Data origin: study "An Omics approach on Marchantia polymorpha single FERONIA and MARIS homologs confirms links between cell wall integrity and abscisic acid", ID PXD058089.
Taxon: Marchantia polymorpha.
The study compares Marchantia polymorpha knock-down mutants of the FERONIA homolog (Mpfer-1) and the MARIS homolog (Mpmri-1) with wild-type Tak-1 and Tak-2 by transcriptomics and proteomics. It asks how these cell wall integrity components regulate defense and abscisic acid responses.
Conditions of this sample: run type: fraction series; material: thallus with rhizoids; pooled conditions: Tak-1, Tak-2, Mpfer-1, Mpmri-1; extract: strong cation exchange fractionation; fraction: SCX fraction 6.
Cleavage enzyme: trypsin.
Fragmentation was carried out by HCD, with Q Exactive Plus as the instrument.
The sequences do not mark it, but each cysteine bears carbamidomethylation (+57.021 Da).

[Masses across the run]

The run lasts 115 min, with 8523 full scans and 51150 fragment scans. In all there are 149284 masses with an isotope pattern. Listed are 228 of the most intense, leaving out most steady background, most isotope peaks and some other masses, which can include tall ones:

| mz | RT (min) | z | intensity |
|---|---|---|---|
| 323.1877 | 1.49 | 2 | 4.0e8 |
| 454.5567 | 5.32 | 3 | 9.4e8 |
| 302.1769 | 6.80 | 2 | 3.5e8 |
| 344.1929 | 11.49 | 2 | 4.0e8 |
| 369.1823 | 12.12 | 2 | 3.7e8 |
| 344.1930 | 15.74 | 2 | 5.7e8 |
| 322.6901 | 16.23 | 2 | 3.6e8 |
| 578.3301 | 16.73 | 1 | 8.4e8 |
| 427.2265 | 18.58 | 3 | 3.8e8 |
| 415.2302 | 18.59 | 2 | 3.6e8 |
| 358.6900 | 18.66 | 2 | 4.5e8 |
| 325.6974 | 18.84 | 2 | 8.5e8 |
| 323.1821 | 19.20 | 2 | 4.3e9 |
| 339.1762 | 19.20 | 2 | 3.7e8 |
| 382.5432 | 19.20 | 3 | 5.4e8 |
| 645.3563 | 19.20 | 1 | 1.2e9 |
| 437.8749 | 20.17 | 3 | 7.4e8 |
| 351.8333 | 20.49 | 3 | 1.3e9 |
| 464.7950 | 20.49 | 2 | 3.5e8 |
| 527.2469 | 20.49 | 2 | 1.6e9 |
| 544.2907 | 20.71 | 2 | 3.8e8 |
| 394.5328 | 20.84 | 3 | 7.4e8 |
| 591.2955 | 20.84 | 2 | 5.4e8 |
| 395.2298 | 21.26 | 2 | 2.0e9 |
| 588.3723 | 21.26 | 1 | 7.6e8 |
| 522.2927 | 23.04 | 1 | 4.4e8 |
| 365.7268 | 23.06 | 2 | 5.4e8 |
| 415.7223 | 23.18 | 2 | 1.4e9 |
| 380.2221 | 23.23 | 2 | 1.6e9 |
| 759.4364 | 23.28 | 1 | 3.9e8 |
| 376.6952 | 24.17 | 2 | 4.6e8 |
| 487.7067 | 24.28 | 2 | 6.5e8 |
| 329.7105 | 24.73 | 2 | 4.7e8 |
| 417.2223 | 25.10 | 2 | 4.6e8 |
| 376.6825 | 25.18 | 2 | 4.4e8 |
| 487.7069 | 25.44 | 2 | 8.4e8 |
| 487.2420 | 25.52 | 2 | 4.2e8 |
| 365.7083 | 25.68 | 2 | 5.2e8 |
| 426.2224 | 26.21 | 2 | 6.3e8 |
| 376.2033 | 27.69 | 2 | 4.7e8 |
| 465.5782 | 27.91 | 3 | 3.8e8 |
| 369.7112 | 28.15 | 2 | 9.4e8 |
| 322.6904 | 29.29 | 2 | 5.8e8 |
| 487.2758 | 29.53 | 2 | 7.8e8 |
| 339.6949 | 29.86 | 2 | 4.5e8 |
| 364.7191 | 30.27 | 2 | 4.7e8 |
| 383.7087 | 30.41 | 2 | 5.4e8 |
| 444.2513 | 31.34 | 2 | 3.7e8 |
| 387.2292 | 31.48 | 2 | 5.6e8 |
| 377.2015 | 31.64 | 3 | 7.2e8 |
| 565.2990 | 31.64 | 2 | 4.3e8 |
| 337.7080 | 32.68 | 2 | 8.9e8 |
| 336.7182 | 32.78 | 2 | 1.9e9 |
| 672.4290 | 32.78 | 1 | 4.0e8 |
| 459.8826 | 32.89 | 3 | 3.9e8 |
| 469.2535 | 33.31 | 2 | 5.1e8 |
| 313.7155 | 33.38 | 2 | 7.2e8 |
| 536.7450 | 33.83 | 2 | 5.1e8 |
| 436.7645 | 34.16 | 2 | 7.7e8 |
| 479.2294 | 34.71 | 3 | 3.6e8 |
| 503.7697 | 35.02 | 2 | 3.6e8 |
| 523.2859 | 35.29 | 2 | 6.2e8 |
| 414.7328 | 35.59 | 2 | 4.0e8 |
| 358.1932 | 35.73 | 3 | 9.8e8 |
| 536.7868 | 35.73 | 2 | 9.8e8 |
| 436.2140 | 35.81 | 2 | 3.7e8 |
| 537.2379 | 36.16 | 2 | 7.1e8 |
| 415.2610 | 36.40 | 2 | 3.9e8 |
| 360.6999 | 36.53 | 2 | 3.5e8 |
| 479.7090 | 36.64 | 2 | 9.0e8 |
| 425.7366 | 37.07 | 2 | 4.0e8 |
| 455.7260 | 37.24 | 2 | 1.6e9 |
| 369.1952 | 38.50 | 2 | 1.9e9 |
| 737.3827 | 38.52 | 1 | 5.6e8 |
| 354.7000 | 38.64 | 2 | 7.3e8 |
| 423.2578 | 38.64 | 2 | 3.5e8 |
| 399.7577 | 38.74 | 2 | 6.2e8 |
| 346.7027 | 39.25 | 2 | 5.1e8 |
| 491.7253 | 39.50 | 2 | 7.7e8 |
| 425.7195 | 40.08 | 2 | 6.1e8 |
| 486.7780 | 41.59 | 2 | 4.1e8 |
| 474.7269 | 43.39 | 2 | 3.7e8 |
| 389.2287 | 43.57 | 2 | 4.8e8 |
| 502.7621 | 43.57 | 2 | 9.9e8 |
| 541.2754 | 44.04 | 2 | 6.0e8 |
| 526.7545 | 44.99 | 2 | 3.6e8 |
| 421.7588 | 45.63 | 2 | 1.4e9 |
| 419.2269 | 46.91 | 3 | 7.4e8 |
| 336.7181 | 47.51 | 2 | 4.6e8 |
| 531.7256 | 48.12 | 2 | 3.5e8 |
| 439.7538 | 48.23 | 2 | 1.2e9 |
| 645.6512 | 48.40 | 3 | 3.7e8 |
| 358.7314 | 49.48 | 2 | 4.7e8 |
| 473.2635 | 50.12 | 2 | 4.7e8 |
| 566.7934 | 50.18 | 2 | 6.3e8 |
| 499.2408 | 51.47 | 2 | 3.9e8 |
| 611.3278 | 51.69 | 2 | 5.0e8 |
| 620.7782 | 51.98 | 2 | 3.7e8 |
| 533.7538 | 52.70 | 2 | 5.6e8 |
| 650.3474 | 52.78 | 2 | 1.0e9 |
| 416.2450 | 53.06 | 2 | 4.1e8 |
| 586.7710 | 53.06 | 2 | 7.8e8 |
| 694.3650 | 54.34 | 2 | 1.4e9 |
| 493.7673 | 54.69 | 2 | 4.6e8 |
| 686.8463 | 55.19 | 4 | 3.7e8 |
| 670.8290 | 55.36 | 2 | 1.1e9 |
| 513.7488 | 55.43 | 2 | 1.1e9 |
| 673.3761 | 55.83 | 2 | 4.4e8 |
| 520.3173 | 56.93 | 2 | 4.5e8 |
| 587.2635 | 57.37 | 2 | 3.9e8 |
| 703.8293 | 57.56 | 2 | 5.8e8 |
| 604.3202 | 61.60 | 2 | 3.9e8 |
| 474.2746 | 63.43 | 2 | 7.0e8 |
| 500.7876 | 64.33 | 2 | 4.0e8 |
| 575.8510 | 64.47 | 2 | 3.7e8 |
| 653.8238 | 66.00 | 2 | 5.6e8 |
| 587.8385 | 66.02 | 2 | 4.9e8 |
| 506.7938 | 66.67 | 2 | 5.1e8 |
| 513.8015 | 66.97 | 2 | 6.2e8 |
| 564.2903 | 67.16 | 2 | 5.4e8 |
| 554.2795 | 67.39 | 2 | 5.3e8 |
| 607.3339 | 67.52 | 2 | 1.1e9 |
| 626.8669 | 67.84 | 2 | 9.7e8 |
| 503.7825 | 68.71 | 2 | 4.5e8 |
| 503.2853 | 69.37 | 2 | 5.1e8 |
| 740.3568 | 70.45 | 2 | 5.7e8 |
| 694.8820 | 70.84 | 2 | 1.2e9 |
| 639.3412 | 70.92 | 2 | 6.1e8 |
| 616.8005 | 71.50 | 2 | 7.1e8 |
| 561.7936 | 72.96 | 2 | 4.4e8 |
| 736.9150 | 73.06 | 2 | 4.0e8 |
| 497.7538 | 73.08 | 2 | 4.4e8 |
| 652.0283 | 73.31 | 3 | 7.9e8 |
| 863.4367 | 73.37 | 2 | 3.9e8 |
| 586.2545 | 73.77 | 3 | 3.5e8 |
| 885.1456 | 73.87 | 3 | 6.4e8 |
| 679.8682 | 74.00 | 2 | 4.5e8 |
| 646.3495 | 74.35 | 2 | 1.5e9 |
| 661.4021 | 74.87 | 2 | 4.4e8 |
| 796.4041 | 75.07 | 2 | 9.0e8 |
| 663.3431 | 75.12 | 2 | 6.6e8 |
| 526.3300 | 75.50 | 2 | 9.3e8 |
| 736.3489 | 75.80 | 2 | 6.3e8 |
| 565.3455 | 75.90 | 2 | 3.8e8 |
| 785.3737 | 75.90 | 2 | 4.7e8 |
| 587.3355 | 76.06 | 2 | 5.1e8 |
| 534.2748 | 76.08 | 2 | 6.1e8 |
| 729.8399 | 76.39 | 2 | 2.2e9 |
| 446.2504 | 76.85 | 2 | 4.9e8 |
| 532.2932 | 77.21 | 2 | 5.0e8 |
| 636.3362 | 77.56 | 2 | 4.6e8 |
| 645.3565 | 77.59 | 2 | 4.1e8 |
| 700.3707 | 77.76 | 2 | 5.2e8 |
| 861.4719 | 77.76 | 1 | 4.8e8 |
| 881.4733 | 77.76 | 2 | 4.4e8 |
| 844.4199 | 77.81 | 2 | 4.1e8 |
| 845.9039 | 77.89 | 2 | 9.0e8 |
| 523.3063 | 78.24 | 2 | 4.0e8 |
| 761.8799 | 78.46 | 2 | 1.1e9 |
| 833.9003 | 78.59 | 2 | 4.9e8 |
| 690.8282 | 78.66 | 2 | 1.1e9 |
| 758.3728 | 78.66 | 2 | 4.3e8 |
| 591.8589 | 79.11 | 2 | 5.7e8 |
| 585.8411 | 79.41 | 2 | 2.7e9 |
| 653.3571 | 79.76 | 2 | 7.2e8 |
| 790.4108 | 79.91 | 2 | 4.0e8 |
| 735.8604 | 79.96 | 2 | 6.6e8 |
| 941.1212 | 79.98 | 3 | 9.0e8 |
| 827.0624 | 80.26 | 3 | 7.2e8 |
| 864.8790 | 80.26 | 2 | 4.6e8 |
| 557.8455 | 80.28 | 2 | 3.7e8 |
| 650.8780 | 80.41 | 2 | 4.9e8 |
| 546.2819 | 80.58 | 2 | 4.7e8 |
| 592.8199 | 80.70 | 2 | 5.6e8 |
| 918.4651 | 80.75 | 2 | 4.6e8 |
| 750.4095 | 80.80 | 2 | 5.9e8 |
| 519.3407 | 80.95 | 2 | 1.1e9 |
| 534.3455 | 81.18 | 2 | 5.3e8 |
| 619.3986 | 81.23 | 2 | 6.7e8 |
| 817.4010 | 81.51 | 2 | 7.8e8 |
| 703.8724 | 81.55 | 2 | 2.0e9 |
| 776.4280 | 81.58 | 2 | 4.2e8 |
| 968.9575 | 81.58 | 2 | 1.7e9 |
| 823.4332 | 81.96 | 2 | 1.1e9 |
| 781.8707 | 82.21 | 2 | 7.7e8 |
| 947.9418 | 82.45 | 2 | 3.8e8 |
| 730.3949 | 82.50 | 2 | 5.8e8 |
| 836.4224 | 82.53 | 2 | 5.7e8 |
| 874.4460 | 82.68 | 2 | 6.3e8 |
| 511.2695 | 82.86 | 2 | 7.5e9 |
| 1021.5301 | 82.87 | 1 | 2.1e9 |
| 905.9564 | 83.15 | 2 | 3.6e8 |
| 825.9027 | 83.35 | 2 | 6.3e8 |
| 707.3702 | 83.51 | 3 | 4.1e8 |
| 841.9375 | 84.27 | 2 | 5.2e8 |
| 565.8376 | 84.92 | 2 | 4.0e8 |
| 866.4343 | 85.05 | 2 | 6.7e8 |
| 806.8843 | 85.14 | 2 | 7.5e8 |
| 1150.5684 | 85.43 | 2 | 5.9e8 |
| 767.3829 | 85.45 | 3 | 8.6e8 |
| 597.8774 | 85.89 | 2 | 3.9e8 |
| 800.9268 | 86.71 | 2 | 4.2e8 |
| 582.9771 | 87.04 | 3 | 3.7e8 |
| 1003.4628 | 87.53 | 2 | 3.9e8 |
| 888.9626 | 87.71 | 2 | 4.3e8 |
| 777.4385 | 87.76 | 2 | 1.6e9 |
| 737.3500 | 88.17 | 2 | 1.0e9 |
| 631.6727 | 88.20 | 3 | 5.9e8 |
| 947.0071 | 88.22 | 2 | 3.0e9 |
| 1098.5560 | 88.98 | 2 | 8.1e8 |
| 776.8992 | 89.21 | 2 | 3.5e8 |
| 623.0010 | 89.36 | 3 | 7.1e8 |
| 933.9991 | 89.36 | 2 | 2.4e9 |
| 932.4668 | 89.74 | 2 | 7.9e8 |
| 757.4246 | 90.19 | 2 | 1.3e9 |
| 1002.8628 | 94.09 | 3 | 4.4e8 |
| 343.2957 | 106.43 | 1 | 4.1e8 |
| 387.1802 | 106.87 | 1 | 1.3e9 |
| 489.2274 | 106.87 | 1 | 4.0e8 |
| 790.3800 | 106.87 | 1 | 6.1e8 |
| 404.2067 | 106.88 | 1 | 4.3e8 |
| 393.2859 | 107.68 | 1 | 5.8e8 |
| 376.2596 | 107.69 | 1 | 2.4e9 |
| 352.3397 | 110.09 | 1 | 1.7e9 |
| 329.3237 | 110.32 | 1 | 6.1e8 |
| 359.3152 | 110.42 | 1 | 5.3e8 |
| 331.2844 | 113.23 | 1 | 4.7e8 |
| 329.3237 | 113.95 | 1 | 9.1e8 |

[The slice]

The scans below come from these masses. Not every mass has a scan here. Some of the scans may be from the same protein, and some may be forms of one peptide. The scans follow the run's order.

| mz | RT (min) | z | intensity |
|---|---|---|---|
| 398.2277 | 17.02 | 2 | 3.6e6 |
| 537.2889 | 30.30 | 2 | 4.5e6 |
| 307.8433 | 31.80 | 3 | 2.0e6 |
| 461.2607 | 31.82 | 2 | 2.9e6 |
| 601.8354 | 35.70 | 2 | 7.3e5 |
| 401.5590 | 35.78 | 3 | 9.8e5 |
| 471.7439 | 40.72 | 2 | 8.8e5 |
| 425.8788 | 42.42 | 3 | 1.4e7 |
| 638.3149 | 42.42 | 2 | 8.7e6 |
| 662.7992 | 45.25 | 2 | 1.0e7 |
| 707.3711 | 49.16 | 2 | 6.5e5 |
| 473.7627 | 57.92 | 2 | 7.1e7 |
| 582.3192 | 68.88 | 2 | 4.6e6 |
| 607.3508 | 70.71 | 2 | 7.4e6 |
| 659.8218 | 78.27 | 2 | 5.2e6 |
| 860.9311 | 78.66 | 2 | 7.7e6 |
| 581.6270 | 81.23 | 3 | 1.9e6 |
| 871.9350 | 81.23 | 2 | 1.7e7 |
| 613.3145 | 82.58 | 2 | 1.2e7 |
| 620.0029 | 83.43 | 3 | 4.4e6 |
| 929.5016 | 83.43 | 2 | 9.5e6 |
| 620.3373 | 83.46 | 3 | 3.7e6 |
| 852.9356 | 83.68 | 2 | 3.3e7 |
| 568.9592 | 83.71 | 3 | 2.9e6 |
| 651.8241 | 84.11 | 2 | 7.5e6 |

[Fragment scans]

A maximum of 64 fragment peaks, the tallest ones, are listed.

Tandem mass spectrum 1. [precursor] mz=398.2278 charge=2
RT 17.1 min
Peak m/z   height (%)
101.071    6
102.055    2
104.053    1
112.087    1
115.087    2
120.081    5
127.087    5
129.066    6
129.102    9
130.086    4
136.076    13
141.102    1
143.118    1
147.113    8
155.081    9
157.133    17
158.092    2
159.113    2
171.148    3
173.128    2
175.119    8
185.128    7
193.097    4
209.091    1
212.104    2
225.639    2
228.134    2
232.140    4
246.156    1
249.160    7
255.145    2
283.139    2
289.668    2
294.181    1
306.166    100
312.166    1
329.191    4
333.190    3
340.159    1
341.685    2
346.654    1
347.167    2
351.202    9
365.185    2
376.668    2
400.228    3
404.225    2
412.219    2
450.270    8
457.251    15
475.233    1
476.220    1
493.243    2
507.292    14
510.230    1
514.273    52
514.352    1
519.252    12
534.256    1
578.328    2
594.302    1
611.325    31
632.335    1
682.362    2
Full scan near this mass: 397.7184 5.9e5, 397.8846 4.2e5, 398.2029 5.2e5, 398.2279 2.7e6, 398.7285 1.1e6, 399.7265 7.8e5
Peptide call: LAPGGAGPR
Match probability: 0.99
Runners-up: none in contention
Peak labels:
mz,ion
101.071,int. GA-CO
112.087,immonium R-NH3
127.087,int. PG-CO
129.066,int. GA
155.081,int. PG
157.133,a2
158.092,y1-NH3
175.119,y1
185.128,b2
212.104,int. PGG
255.145,y2-NH3
283.139,int. APGG
306.166,y7++
312.166,y3-NH3
329.191,y3
340.159,int. PGGAG
341.685,y8++
400.228,y4
457.251,y5
514.273,y6
594.302,y7-NH3
611.325,y7
682.362,y8

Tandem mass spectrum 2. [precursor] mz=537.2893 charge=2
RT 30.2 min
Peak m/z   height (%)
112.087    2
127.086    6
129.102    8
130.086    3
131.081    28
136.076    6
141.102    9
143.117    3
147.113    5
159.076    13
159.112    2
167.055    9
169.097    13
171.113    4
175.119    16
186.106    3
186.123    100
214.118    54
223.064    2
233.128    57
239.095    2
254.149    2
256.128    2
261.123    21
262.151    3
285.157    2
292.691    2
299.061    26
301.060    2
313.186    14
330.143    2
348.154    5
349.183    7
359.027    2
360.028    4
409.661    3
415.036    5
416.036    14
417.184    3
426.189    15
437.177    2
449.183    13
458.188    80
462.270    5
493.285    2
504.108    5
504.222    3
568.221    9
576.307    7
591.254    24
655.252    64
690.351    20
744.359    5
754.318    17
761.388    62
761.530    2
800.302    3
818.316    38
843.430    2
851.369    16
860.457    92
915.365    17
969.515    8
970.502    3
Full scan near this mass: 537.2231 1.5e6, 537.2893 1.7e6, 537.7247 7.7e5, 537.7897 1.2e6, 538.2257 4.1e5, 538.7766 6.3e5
Peptide call: NVVANNLSSR
Match probability: 0.99
Runners-up: none in contention
Peak labels:
mz,ion
112.087,immonium R-NH3
175.119,y1
186.123,a2
214.118,b2
262.151,y2
285.157,int. VAN
313.186,b3
349.183,y3
462.270,y4
576.307,y5
690.351,y6
744.359,y7-NH3
761.388,y7
843.430,y8-NH3
860.457,y8
Likely co-fragmented peptide: SAPYSM(ox)MDR, charge 2, m/z 537.22; its peaks: b2 159.076, b3 256.128, y4 568.221, y5 655.252, y6 818.316, y7 915.365

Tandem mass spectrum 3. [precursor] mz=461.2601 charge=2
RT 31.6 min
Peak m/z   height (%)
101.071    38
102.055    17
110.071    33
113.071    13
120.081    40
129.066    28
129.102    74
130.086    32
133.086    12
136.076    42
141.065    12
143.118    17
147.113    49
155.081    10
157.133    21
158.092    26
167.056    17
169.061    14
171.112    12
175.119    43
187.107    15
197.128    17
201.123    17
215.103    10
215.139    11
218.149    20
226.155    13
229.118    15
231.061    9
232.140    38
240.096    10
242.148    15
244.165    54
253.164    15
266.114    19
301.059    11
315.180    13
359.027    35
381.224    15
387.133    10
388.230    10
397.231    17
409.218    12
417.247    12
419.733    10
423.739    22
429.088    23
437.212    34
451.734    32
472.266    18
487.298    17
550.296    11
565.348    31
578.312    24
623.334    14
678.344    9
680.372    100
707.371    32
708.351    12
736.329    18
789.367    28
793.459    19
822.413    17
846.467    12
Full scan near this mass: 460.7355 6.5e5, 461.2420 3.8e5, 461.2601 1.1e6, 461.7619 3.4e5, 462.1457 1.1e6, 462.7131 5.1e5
Peptide call: GAIDALHPK
Match probability: 0.99
Runners-up: none in contention
Peak labels:
mz,ion
101.071,a2
110.071,immonium H
129.066,b2
129.102,y1-H2O
130.086,y1-NH3
147.113,y1
226.155,y2-H2O
242.148,b3
244.165,y2
381.224,y3
388.230,y7-H2O++
397.231,y7++
437.212,int. DALH
565.348,y5
680.372,y6
793.459,y7

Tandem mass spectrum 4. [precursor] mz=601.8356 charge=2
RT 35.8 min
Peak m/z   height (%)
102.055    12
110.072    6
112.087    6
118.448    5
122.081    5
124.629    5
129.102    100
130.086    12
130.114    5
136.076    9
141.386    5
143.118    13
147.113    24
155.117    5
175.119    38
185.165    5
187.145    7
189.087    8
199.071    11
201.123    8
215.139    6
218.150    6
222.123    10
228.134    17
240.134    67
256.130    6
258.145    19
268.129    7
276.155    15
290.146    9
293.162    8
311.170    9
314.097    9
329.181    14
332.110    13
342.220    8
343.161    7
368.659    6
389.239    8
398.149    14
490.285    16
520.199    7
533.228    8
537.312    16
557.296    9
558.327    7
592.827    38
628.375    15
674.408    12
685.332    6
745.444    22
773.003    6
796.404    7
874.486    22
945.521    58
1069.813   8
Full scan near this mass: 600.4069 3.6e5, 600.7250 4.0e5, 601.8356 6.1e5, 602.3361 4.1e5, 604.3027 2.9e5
Peptide call: EKAEAALTLEK
Match probability: 0.99
Runners-up: none in contention
Peak labels:
mz,ion
102.055,a1
129.102,y1-H2O
130.086,y1-NH3
147.113,y1
187.145,int. LT-CO
215.139,int. LT
240.134,b2-H2O
256.130,b5-H2O++
258.145,b2
276.155,y2
311.170,b3-H2O
329.181,b3
343.161,int. AEAA
389.239,y3
490.285,y4
537.312,y10++
592.827,precursor-H2O++
674.408,y6
745.444,y7
874.486,y8
945.521,y9

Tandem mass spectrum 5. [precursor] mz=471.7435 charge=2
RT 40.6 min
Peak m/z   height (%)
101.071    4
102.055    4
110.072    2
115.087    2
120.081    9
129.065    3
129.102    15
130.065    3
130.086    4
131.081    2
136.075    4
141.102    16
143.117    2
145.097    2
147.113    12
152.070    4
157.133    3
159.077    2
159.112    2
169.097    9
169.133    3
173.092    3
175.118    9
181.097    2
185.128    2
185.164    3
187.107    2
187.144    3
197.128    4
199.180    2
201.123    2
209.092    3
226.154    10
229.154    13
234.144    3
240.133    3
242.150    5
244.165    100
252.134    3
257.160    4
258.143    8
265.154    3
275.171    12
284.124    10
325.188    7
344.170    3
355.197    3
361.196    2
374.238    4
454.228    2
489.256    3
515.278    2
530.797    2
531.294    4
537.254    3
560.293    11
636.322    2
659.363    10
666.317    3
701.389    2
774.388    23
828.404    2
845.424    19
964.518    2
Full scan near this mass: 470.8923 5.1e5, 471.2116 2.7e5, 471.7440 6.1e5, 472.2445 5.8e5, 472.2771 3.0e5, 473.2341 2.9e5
Peptide call: PADVAQWR
Match probability: 0.99
Runners-up: none in contention
Peak labels:
mz,ion
101.071,immonium Q
141.102,a2
169.097,b2
175.118,y1
284.124,b3
344.170,y2-NH3
361.196,y2
454.228,b5
489.256,y3
560.293,y4
659.363,y5
774.388,y6
828.404,y7-NH3
845.424,y7

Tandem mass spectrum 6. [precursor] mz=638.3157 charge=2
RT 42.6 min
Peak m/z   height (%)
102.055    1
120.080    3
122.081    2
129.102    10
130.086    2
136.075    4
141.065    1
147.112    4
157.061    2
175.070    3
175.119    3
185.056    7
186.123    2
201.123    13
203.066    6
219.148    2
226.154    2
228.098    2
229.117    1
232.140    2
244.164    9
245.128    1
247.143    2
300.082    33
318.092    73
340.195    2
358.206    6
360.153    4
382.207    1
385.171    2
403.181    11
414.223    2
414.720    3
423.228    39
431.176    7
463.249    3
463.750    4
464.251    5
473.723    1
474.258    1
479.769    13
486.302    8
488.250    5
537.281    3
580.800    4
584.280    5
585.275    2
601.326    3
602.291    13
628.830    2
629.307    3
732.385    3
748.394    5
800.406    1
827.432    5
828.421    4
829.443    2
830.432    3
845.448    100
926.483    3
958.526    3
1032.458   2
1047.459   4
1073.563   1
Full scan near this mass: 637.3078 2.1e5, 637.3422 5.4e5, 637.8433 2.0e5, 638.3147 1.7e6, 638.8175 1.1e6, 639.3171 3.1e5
Peptide call: DSDIPFDKNPK
Match probability: 0.99
Runners-up: none in contention
Peak labels:
mz,ion
120.080,immonium F
129.102,y1-H2O
130.086,y1-NH3
147.112,y1
175.070,a2
185.056,b2-H2O
201.123,int. DI-CO
203.066,b2
226.154,y2-H2O
229.117,int. DI
244.164,y2
245.128,int. PF
300.082,b3-H2O
318.092,b3
340.195,y3-H2O
358.206,y3
360.153,int. PFD
403.181,a4
414.223,y7-H2O++
414.720,y7-NH3++
423.228,y7++
431.176,b4
479.769,y8++
486.302,y4
488.250,int. PFDK
537.281,y9++
580.800,y10++
601.326,y5
602.291,int. PFDKN
629.307,precursor-H2O++
748.394,y6
827.432,y7-H2O
828.421,y7-NH3
845.448,y7
958.526,y8
1032.458,b9
1073.563,y9

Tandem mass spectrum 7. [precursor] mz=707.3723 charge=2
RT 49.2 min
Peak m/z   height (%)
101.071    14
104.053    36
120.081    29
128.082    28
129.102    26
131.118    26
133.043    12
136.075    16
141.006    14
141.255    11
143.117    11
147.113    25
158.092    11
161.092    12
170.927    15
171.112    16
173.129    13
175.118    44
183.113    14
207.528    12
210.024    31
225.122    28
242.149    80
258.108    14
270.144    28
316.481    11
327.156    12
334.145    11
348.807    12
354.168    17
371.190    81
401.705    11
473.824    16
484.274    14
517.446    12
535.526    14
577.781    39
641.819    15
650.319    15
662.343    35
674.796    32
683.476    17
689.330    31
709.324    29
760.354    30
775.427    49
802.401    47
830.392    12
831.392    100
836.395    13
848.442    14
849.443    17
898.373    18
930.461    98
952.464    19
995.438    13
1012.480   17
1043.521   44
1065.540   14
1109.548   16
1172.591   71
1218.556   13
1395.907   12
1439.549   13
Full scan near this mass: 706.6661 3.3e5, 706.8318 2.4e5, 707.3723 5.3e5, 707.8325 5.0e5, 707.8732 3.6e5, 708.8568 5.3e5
Peptide call: LQEIVAEEAQQR
Match probability: 0.99
Runners-up: none in contention
Peak labels:
mz,ion
101.071,immonium Q
158.092,y1-NH3
175.118,y1
225.122,b2-NH3
242.149,b2
354.168,b3-NH3
371.190,b3
484.274,b4
641.819,y11-H2O++
760.354,y6
831.392,y7
930.461,y8
1172.591,y10

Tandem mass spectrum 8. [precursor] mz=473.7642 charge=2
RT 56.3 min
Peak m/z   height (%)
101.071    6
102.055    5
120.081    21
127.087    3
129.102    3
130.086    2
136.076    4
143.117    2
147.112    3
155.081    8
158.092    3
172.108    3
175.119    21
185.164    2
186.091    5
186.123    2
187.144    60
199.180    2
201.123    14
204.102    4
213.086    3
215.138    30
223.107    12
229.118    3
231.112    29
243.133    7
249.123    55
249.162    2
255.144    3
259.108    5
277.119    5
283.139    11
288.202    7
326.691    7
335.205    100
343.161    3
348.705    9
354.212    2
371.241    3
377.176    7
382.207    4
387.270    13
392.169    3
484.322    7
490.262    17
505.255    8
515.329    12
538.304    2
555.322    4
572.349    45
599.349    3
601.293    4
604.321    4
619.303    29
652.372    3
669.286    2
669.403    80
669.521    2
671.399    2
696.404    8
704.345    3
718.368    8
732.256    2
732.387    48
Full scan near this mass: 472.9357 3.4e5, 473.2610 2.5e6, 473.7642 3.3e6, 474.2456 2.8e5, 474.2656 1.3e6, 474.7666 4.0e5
Peptide call: TLIELSDR
Match probability: 0.95
Runners-up: none in contention
Peak labels:
mz,ion
102.055,immonium E
158.092,y1-NH3
175.119,y1
187.144,a2
215.138,b2
377.176,y3
490.262,y4
601.293,y5-H2O
619.303,y5
732.387,y6
Likely co-fragmented peptide: EFPGQVLR, charge 2, m/z 473.26; its peaks: b2 277.119, y2 288.202, y3 387.270, y4 515.329, y5 572.349, y6 669.403

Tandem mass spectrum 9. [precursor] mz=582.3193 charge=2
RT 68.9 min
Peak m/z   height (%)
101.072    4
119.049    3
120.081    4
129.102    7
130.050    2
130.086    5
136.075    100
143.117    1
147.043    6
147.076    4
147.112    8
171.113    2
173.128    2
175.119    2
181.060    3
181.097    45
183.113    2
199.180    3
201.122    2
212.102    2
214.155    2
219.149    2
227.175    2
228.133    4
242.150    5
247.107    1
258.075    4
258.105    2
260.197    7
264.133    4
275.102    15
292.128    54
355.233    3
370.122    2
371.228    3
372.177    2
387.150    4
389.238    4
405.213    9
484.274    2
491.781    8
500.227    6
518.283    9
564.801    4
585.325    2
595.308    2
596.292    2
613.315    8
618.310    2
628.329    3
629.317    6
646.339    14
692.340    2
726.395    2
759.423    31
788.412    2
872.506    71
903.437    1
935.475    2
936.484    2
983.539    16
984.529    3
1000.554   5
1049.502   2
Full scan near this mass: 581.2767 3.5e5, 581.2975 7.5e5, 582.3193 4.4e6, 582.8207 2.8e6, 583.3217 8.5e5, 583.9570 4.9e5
Peptide call: YQLLQEELK
Match probability: 0.99
Runners-up: none in contention
Peak labels:
mz,ion
101.072,immonium Q
129.102,y1-H2O
130.086,y1-NH3
136.075,immonium Y
147.112,y1
199.180,int. LL-CO
214.155,int. QL-CO
227.175,int. LL
242.150,int. QL
260.197,y2
264.133,a2
275.102,b2-NH3
292.128,b2
355.233,int. QLL
371.228,y3-H2O
372.177,int. EEL
387.150,int. QEE
389.238,y3
405.213,b3
484.274,int. LLQE
491.781,y8-H2O++
518.283,y4
628.329,y5-H2O
646.339,y5
759.423,y6
872.506,y7
983.539,y8-NH3

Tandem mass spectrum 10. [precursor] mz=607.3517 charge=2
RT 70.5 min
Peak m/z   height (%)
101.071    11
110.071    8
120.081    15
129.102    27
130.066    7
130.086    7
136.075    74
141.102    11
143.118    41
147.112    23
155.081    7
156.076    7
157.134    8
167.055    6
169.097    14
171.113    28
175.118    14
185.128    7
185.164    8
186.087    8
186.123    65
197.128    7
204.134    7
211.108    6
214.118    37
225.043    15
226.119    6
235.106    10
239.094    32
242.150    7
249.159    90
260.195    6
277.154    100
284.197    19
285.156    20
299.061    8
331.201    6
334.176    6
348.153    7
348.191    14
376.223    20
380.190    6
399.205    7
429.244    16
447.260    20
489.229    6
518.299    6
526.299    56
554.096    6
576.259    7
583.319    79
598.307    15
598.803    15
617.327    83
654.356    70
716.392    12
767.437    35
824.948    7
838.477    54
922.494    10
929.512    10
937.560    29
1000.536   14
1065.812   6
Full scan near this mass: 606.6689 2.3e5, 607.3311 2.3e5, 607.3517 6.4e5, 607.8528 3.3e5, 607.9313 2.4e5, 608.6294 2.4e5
Peptide call: YLVALAGPPGAGK
Match probability: 0.99
Runners-up: none in contention
Peak labels:
mz,ion
129.102,y1-H2O
130.086,y1-NH3
136.075,immonium Y
143.118,int. VA-CO
147.112,y1
155.081,int. GP
157.134,int. AL-CO
171.113,int. VA
185.128,int. AL
186.087,int. GAG
186.123,y2-H2O
204.134,y2
226.119,int. AGP
242.150,int. LAG
249.159,a2
277.154,b2
284.197,int. LVA
376.223,b3
380.190,int. PPGAG
429.244,y5
447.260,b4
526.299,y6
583.319,y7
654.356,y8
767.437,y9
838.477,y10
Likely co-fragmented peptide: NVANVVPPFEK, charge 2, m/z 607.33; its peaks: b2 214.118, b3 285.156, y5 617.327, y6 716.392, y8 929.512

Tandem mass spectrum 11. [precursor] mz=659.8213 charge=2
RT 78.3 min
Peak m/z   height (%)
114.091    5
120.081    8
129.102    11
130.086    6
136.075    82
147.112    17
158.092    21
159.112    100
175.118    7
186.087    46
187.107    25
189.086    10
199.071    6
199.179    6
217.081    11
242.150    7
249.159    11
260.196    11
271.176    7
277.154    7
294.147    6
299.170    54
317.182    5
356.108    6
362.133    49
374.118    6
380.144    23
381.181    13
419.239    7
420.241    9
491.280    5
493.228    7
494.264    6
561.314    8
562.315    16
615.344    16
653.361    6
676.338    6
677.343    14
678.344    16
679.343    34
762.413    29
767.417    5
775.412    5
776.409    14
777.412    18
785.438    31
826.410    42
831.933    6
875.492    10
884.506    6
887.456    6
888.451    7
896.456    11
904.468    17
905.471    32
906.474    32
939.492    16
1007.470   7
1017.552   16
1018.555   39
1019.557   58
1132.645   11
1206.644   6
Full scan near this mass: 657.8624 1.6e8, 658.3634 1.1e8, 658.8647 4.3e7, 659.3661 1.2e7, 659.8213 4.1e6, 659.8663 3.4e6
Peptide call: DTYLFGQLSM(ox)K
Match probability: 0.99
Runners-up: none in contention
Peak labels:
mz,ion
120.081,immonium F
129.102,y1-H2O
130.086,y1-NH3
136.075,immonium Y
147.112,y1
189.086,a2
199.071,b2-H2O
217.081,b2
294.147,y2
299.170,int. GQL
317.182,y3-CH4SO
362.133,b3-H2O
380.144,b3
381.181,y3
493.228,b4
494.264,y4
615.344,y6-CH4SO
679.343,y6
762.413,y7-CH4SO
826.410,y7
875.492,y8-CH4SO
939.492,y8

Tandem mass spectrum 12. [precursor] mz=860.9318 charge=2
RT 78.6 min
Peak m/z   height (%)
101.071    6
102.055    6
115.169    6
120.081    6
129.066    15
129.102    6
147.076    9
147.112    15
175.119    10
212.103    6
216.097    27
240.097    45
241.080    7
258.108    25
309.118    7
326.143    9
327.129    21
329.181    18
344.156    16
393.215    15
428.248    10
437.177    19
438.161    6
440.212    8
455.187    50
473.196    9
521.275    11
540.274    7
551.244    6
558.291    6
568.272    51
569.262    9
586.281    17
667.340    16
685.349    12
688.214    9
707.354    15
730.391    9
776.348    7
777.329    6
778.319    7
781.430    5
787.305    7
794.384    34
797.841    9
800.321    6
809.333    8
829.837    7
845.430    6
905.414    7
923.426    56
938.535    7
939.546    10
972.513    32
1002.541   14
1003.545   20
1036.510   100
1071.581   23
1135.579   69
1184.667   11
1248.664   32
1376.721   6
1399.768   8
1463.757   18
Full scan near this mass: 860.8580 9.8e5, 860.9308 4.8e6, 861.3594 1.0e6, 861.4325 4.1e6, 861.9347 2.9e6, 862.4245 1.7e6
Peptide call: EQSQLVIESWQM(ox)VK
Match probability: 0.99
Runners-up: none in contention
Peak labels:
mz,ion
101.071,immonium Q
102.055,a1
129.102,y1-H2O
147.112,y1
216.097,int. QS
240.097,b2-H2O
241.080,b2-NH3
258.108,b2
326.143,int. QSQ-H2O
327.129,b3-H2O
329.181,int. SQL
344.156,int. QSQ
393.215,y3
428.248,int. SQLV
455.187,b4-H2O
473.196,b4
521.275,y4
568.272,b5-H2O
586.281,b5
667.340,b6-H2O
685.349,b6
707.354,y5
730.391,y6-CH4SO
794.384,y6
905.414,y7-H2O
923.426,y7
972.513,y8-CH4SO
1036.510,y8
1071.581,y9-CH4SO
1135.579,y9
1184.667,y10-CH4SO
1248.664,y10
1376.721,y11
1463.757,y12

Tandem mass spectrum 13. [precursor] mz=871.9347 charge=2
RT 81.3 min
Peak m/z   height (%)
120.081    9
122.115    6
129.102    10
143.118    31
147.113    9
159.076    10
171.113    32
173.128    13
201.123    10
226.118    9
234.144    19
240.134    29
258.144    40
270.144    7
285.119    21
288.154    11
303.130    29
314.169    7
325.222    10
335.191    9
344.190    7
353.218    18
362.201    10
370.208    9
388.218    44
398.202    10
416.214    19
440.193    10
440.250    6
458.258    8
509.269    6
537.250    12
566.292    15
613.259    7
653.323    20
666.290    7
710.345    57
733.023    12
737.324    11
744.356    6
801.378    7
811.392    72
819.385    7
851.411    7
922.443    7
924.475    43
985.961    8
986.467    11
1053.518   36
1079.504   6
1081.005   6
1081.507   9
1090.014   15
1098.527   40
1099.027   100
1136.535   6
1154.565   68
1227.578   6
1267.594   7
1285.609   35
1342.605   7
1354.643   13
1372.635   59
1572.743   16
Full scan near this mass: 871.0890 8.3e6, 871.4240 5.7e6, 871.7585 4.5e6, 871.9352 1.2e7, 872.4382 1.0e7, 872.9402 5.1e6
Peptide call: AVSLSMTELTGSGFQSK
Match probability: 0.99
Runners-up: none in contention
Peak labels:
mz,ion
120.081,immonium F
129.102,y1-H2O
143.118,a2
147.113,y1
159.076,int. TG
171.113,b2
173.128,int. SL-CO
201.123,int. SL
234.144,y2
240.134,b3-H2O
258.144,b3
270.144,int. SLS-H2O
288.154,int. SLS
303.130,int. TGSG
344.190,y3-H2O
353.218,b4-H2O
362.201,y3
440.250,b5-H2O
458.258,b5
509.269,y4
566.292,y5
653.323,y6
710.345,y7
801.378,b8-H2O
811.392,y8
819.385,b8
924.475,y9
1053.518,y10
1154.565,y11
1267.594,y12-H2O
1285.609,y12
1372.635,y13
1572.743,y15

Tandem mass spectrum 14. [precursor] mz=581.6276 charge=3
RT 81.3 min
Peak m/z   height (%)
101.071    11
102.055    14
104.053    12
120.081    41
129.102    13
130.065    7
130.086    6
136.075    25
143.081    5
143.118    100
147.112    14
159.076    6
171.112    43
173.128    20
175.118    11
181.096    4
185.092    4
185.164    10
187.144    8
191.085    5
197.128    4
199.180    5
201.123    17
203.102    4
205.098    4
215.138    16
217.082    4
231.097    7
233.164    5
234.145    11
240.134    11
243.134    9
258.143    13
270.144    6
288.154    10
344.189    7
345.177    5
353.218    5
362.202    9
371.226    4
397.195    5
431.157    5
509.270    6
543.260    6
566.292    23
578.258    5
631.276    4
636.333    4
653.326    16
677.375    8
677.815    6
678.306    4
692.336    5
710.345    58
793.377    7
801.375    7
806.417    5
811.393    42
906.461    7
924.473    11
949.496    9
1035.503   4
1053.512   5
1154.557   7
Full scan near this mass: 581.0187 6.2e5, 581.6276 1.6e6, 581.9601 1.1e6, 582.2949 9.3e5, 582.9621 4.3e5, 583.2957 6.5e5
The same neutral mass as scan 13, at another charge and at about the same time. Shared peaks include that scan's y4, y5, y6, y7, y8, y9, y10 and y11.
Peptide call: AVSLSMTELTGSGFQSK
Match probability: 0.99
Runners-up: none in contention
Peak labels:
mz,ion
101.071,immonium Q
102.055,immonium E
104.053,immonium M
120.081,immonium F
129.102,y1-H2O
130.086,y1-NH3
143.118,a2
147.112,y1
159.076,int. TG
171.112,b2
173.128,int. SL-CO
187.144,int. LT-CO
197.128,int. LT-H2O
201.123,int. SL
203.102,int. TE-CO
205.098,int. GF
215.138,int. LT
231.097,int. TE
234.145,y2
240.134,b3-H2O
243.134,int. EL
258.143,b3
270.144,int. SLS-H2O
288.154,int. SLS
344.189,y3-H2O
345.177,y3-NH3
353.218,b4-H2O
362.202,y3
371.226,b4
397.195,y8-H2O++
509.270,y4
566.292,y5
653.326,y6
677.815,y13-H2O++
678.306,y13-NH3++
692.336,y7-H2O
710.345,y7
793.377,y8-H2O
801.375,b8-H2O
811.393,y8
906.461,y9-H2O
924.473,y9
1035.503,y10-H2O
1053.512,y10
1154.557,y11

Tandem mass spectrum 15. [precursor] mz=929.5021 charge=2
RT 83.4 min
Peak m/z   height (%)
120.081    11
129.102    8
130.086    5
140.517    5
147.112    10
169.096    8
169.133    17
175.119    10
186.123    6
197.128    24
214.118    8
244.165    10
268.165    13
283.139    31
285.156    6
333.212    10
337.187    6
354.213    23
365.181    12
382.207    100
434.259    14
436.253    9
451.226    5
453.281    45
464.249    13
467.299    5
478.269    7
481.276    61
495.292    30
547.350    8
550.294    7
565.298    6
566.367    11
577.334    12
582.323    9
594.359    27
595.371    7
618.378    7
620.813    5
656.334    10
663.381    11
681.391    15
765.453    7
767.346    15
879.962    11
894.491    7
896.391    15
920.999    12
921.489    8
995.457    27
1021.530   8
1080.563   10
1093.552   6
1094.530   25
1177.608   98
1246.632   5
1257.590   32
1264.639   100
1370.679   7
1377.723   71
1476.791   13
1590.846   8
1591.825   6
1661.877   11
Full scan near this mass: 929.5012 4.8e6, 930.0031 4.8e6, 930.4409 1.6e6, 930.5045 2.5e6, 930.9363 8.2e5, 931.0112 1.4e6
Peptide call: VPANVISPGEEFALTSVK
Match probability: 0.99
Runners-up: none in contention
Peak labels:
mz,ion
120.081,immonium F
129.102,y1-H2O
130.086,y1-NH3
147.112,y1
169.096,int. PA
169.133,a2
186.123,int. NV-CO
197.128,b2
214.118,int. NV
268.165,b3
283.139,int. PAN
285.156,int. ANV
333.212,y3
354.213,a4
365.181,b4-NH3
382.207,b4
434.259,y4
453.281,a5
464.249,b5-NH3
481.276,b5
495.292,int. PANVI
566.367,a6
577.334,b6-NH3
582.323,int. PANVIS
594.359,b6
618.378,y6
663.381,b7-H2O
681.391,b7
765.453,y7
879.962,y17++
894.491,y8
1080.563,y10
1093.552,b11
1177.608,y11
1246.632,y12-H2O
1264.639,y12
1377.723,y13
1476.791,y14
1590.846,y15
1661.877,y16
Likely co-fragmented peptide: SAENSLYVVEGMQFER, charge 2, m/z 929.94; its peaks: y1 175.119, y3 451.226, y6 767.346, y7 896.391, y8 995.457, y9 1094.530, y10 1257.590, y11 1370.679

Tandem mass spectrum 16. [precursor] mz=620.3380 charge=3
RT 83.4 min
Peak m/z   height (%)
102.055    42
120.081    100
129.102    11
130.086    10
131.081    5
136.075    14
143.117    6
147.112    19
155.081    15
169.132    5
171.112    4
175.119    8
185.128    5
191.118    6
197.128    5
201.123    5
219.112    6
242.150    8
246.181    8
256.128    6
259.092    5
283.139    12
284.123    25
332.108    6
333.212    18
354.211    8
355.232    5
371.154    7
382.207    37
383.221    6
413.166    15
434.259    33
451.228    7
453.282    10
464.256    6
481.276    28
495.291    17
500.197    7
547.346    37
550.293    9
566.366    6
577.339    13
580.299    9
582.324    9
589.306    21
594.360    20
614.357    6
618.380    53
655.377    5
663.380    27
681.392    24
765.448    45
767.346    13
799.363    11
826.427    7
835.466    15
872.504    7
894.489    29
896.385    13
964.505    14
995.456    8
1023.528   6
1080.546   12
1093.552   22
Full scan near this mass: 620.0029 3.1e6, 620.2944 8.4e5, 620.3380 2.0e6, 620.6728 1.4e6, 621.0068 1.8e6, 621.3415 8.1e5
Peptide call: VPANVISPGEEFALTSVK isolated at M+1
Match probability: 0.98
Runners-up: none in contention
Peak labels:
mz,ion
102.055,immonium E
120.081,immonium F
129.102,y1-H2O
130.086,y1-NH3
147.112,y1
155.081,int. PG
169.132,a2
185.128,int. AL
191.118,int. FA-CO
197.128,b2
201.123,int. IS
219.112,int. FA
246.181,y2
259.092,int. EE
283.139,int. PAN
284.123,int. PGE
333.212,y3
354.211,a4
371.154,int. SPGE
382.207,b4
413.166,int. PGEE
434.259,y4
453.282,a5
481.276,b5
495.291,int. PANVI
547.346,y5
566.366,a6
580.299,y11-H2O++
582.324,int. PANVIS
589.306,y11++
594.360,b6
618.380,y6
663.380,b7-H2O
681.392,b7
765.448,y7
835.466,b9
894.489,y8
964.505,b10
1023.528,y9
1080.546,y10
1093.552,b11

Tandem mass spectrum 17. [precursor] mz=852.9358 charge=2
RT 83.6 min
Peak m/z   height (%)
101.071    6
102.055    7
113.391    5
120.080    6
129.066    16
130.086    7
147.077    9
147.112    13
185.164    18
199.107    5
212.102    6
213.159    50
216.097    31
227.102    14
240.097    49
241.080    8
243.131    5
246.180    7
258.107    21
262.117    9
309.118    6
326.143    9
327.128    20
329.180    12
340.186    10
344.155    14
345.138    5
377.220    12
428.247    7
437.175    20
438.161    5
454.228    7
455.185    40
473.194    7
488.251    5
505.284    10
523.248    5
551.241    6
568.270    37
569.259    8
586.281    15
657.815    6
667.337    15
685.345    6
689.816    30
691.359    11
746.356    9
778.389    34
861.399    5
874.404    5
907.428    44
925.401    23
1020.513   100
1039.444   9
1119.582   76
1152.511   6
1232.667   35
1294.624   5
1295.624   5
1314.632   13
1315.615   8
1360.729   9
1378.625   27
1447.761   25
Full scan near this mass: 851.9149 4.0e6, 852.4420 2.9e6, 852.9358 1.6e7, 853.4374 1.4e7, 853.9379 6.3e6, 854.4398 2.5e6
Compared with scan 12, the neutral mass is about 15.99 Da lighter. Recurring here: that scan's b2, b4, b5, b6 and y1. Shifted by that mass: scan 12's y3 to 377.220, y4 to 505.284, y5 to 691.359, y6 to 778.389, y7 to 907.428.
Peptide call: EQSQLVIESWQMVK
Match probability: 0.99
Runners-up: none in contention
Peak labels:
mz,ion
101.071,immonium Q
102.055,a1
130.086,y1-NH3
147.112,y1
185.164,int. LV-CO
213.159,int. LV
216.097,int. QS
240.097,b2-H2O
241.080,b2-NH3
243.131,int. IE
246.180,y2
258.107,b2
326.143,int. QSQ-H2O
327.128,b3-H2O
329.180,int. SQL
344.155,int. QSQ
345.138,b3
377.220,y3
428.247,int. SQLV
455.185,b4-H2O
473.194,b4
488.251,y4-NH3
505.284,y4
568.270,b5-H2O
569.259,b5-NH3
586.281,b5
667.337,b6-H2O
685.345,b6
691.359,y5
778.389,y6
907.428,y7
1020.513,y8
1119.582,y9
1232.667,y10
1360.729,y11
1447.761,y12

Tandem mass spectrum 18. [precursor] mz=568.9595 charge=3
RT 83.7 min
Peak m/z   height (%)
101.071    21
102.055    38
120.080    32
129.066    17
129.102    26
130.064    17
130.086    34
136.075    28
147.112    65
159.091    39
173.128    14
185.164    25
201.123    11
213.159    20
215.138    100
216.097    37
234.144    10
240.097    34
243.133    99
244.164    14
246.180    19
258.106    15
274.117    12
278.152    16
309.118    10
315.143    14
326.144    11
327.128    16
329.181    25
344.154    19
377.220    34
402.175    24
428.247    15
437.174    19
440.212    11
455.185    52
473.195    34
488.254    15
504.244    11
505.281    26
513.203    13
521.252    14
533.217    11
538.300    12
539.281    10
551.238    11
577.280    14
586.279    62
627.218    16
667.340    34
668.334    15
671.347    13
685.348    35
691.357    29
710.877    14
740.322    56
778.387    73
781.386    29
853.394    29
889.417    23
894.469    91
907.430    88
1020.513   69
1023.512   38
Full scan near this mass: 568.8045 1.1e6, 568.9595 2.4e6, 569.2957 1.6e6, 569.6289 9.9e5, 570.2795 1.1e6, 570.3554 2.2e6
Same neutral mass as scan 17, in a different charge state and at about the same time. Recurring here: that scan's y1, y2, y3, y4, y5, y6, y7 and y8.
Peptide call: EQSQLVIESWQMVK
Match probability: 0.99
Runners-up: none in contention
Peak labels:
mz,ion
101.071,immonium Q
102.055,a1
129.102,y1-H2O
130.086,y1-NH3
147.112,y1
159.091,immonium W
185.164,int. LV-CO
213.159,int. LV
215.138,int. IE-CO
216.097,int. QS
240.097,b2-H2O
243.133,int. IE
246.180,y2
258.106,b2
274.117,int. SW
315.143,int. WQ
326.144,int. QSQ-H2O
327.128,b3-H2O
329.181,int. SQL
344.154,int. QSQ
377.220,y3
402.175,int. SWQ
428.247,int. SQLV
455.185,b4-H2O
473.195,b4
488.254,y4-NH3
505.281,y4
533.217,int. SWQM
586.279,b5
667.340,b6-H2O
685.348,b6
691.357,y5
778.387,y6
889.417,y7-H2O
907.430,y7
1020.513,y8

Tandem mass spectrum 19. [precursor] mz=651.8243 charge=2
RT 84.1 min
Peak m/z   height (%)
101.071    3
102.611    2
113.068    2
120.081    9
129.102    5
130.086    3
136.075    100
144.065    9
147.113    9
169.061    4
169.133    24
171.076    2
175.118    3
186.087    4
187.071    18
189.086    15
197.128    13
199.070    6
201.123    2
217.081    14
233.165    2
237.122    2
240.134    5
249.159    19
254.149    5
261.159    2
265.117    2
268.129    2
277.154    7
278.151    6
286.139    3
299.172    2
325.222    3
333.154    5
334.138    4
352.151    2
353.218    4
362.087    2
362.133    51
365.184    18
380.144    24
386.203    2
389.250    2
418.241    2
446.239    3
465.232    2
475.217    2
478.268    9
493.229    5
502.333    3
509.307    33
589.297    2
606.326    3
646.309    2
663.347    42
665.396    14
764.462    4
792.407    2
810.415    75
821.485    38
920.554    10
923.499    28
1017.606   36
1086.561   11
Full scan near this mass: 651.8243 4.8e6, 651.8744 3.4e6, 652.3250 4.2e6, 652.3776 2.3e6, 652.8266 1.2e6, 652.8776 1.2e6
Against scan 11, the neutral mass is about 15.99 Da lighter. Recurring here: scan 11's b2, b3, b4 and y1. Shifted by that mass: that scan's y2 to 278.151, y3 to 365.184, y4 to 478.268, y6 to 663.347, y7 to 810.415.
Peptide call: DTYLFGQLSMK
Match probability: 0.99
Runners-up: none in contention
Peak labels:
mz,ion
101.071,immonium Q
120.081,immonium F
129.102,y1-H2O
130.086,y1-NH3
136.075,immonium Y
147.113,y1
186.087,int. GQ
189.086,a2
199.070,b2-H2O
201.123,int. LS
217.081,b2
233.165,int. LF-CO
237.122,int. TY-CO
249.159,int. YL-CO
261.159,int. LF
265.117,int. TY
277.154,int. YL
278.151,y2
299.172,int. GQL
333.154,int. FGQ
352.151,a3
362.133,b3-H2O
365.184,y3
380.144,b3
386.203,int. GQLS
446.239,int. LFGQ
465.232,a4
475.217,b4-H2O
478.268,y4
493.229,b4
589.297,y5-NH3
606.326,y5
663.347,y6
792.407,y7-H2O
810.415,y7
923.499,y8
1086.561,y9

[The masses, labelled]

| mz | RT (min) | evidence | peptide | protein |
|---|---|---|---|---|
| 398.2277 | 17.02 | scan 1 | LAPGGAGPR | ER membrane protein complex subunit 10 (A0A176VVX4) |
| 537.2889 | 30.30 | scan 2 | NVVANNLSSR | Uncharacterized protein (A0AAF6BRE8) |
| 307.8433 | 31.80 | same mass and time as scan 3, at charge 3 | GAIDALHPK | Globin domain-containing protein (A0A176WAI3) |
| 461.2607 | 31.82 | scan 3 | GAIDALHPK | Globin domain-containing protein (A0A176WAI3) |
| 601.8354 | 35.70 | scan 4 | EKAEAALTLEK | Uncharacterized protein (A0A176W0U5) |
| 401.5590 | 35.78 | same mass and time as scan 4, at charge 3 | EKAEAALTLEK | Uncharacterized protein (A0A176W0U5) |
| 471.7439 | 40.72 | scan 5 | PADVAQWR | Phosphoribulokinase/uridine kinase domain-containing protein (A0AAF6AN75) |
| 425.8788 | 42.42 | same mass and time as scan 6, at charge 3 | DSDIPFDKNPK | Globin domain-containing protein (A0A176WAI3) |
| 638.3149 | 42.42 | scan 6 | DSDIPFDKNPK | Globin domain-containing protein (A0A176WAI3) |
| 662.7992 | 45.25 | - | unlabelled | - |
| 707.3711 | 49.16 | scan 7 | LQEIVAEEAQQR | Uncharacterized protein (A0A176W0U5) |
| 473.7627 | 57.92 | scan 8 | TLIELSDR | Uncharacterized protein (A0AAF6BRE8) |
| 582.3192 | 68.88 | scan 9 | YQLLQEELK | Uncharacterized protein (A0A176W0U5) |
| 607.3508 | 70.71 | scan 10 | YLVALAGPPGAGK | Phosphoribulokinase/uridine kinase domain-containing protein (A0AAF6AN75) |
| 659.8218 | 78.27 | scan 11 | DTYLFGQLSM(ox)K | Xyloglucan endotransglucosylase/hydrolase (A0A2R6W2C1) |
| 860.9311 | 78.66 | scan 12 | EQSQLVIESWQM(ox)VK | Globin domain-containing protein (A0A176WAI3) |
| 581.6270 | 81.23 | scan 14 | AVSLSMTELTGSGFQSK | Xyloglucan endotransglucosylase/hydrolase (A0A2R6W2C1) |
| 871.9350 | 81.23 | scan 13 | AVSLSMTELTGSGFQSK | Xyloglucan endotransglucosylase/hydrolase (A0A2R6W2C1) |
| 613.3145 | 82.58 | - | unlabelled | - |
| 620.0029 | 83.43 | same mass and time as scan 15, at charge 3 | VPANVISPGEEFALTSVK | ER membrane protein complex subunit 10 (A0A176VVX4) |
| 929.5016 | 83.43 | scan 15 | VPANVISPGEEFALTSVK | ER membrane protein complex subunit 10 (A0A176VVX4) |
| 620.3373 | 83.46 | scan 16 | VPANVISPGEEFALTSVK isolated at M+1 | ER membrane protein complex subunit 10 (A0A176VVX4) |
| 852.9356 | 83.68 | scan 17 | EQSQLVIESWQMVK | Globin domain-containing protein (A0A176WAI3) |
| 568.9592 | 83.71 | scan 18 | EQSQLVIESWQMVK | Globin domain-containing protein (A0A176WAI3) |
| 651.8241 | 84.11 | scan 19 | DTYLFGQLSMK | Xyloglucan endotransglucosylase/hydrolase (A0A2R6W2C1) |

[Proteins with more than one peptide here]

- Scans 1, 15 and 16: 2 peptides of ER membrane protein complex subunit 10 (AXG93_2415s1440, A0A176VVX4). These scans cover residues 138-155 and 289-297 of its 299 residues.
- Scans 2 and 8: 2 peptides of Uncharacterized protein (Mp_6g12820, A0AAF6BRE8). These scans cover residues 98-107 and 147-154 of its 208 residues.
- Scans 3, 6, 12, 17 and 18: 3 peptides of Globin domain-containing protein (AXG93_1112s1240, A0A176WAI3). These scans cover residues 66-79, 109-119 and 142-150 of its 272 residues.
- Scans 4, 7 and 9: 3 peptides of Uncharacterized protein (AXG93_903s1120, A0A176W0U5). These scans cover residues 102-122 and 156-166 of its 284 residues.
- Scans 5 and 10: 2 peptides of Phosphoribulokinase/uridine kinase domain-containing protein (Mp_1g09250, A0AAF6AN75). These scans cover residues 126-138 and 293-300 of its 335 residues.
- Scans 11, 13, 14 and 19: 2 peptides of Xyloglucan endotransglucosylase/hydrolase (MARPO_0177s0014, A0A2R6W2C1). These scans cover residues 62-89 of its 304 residues.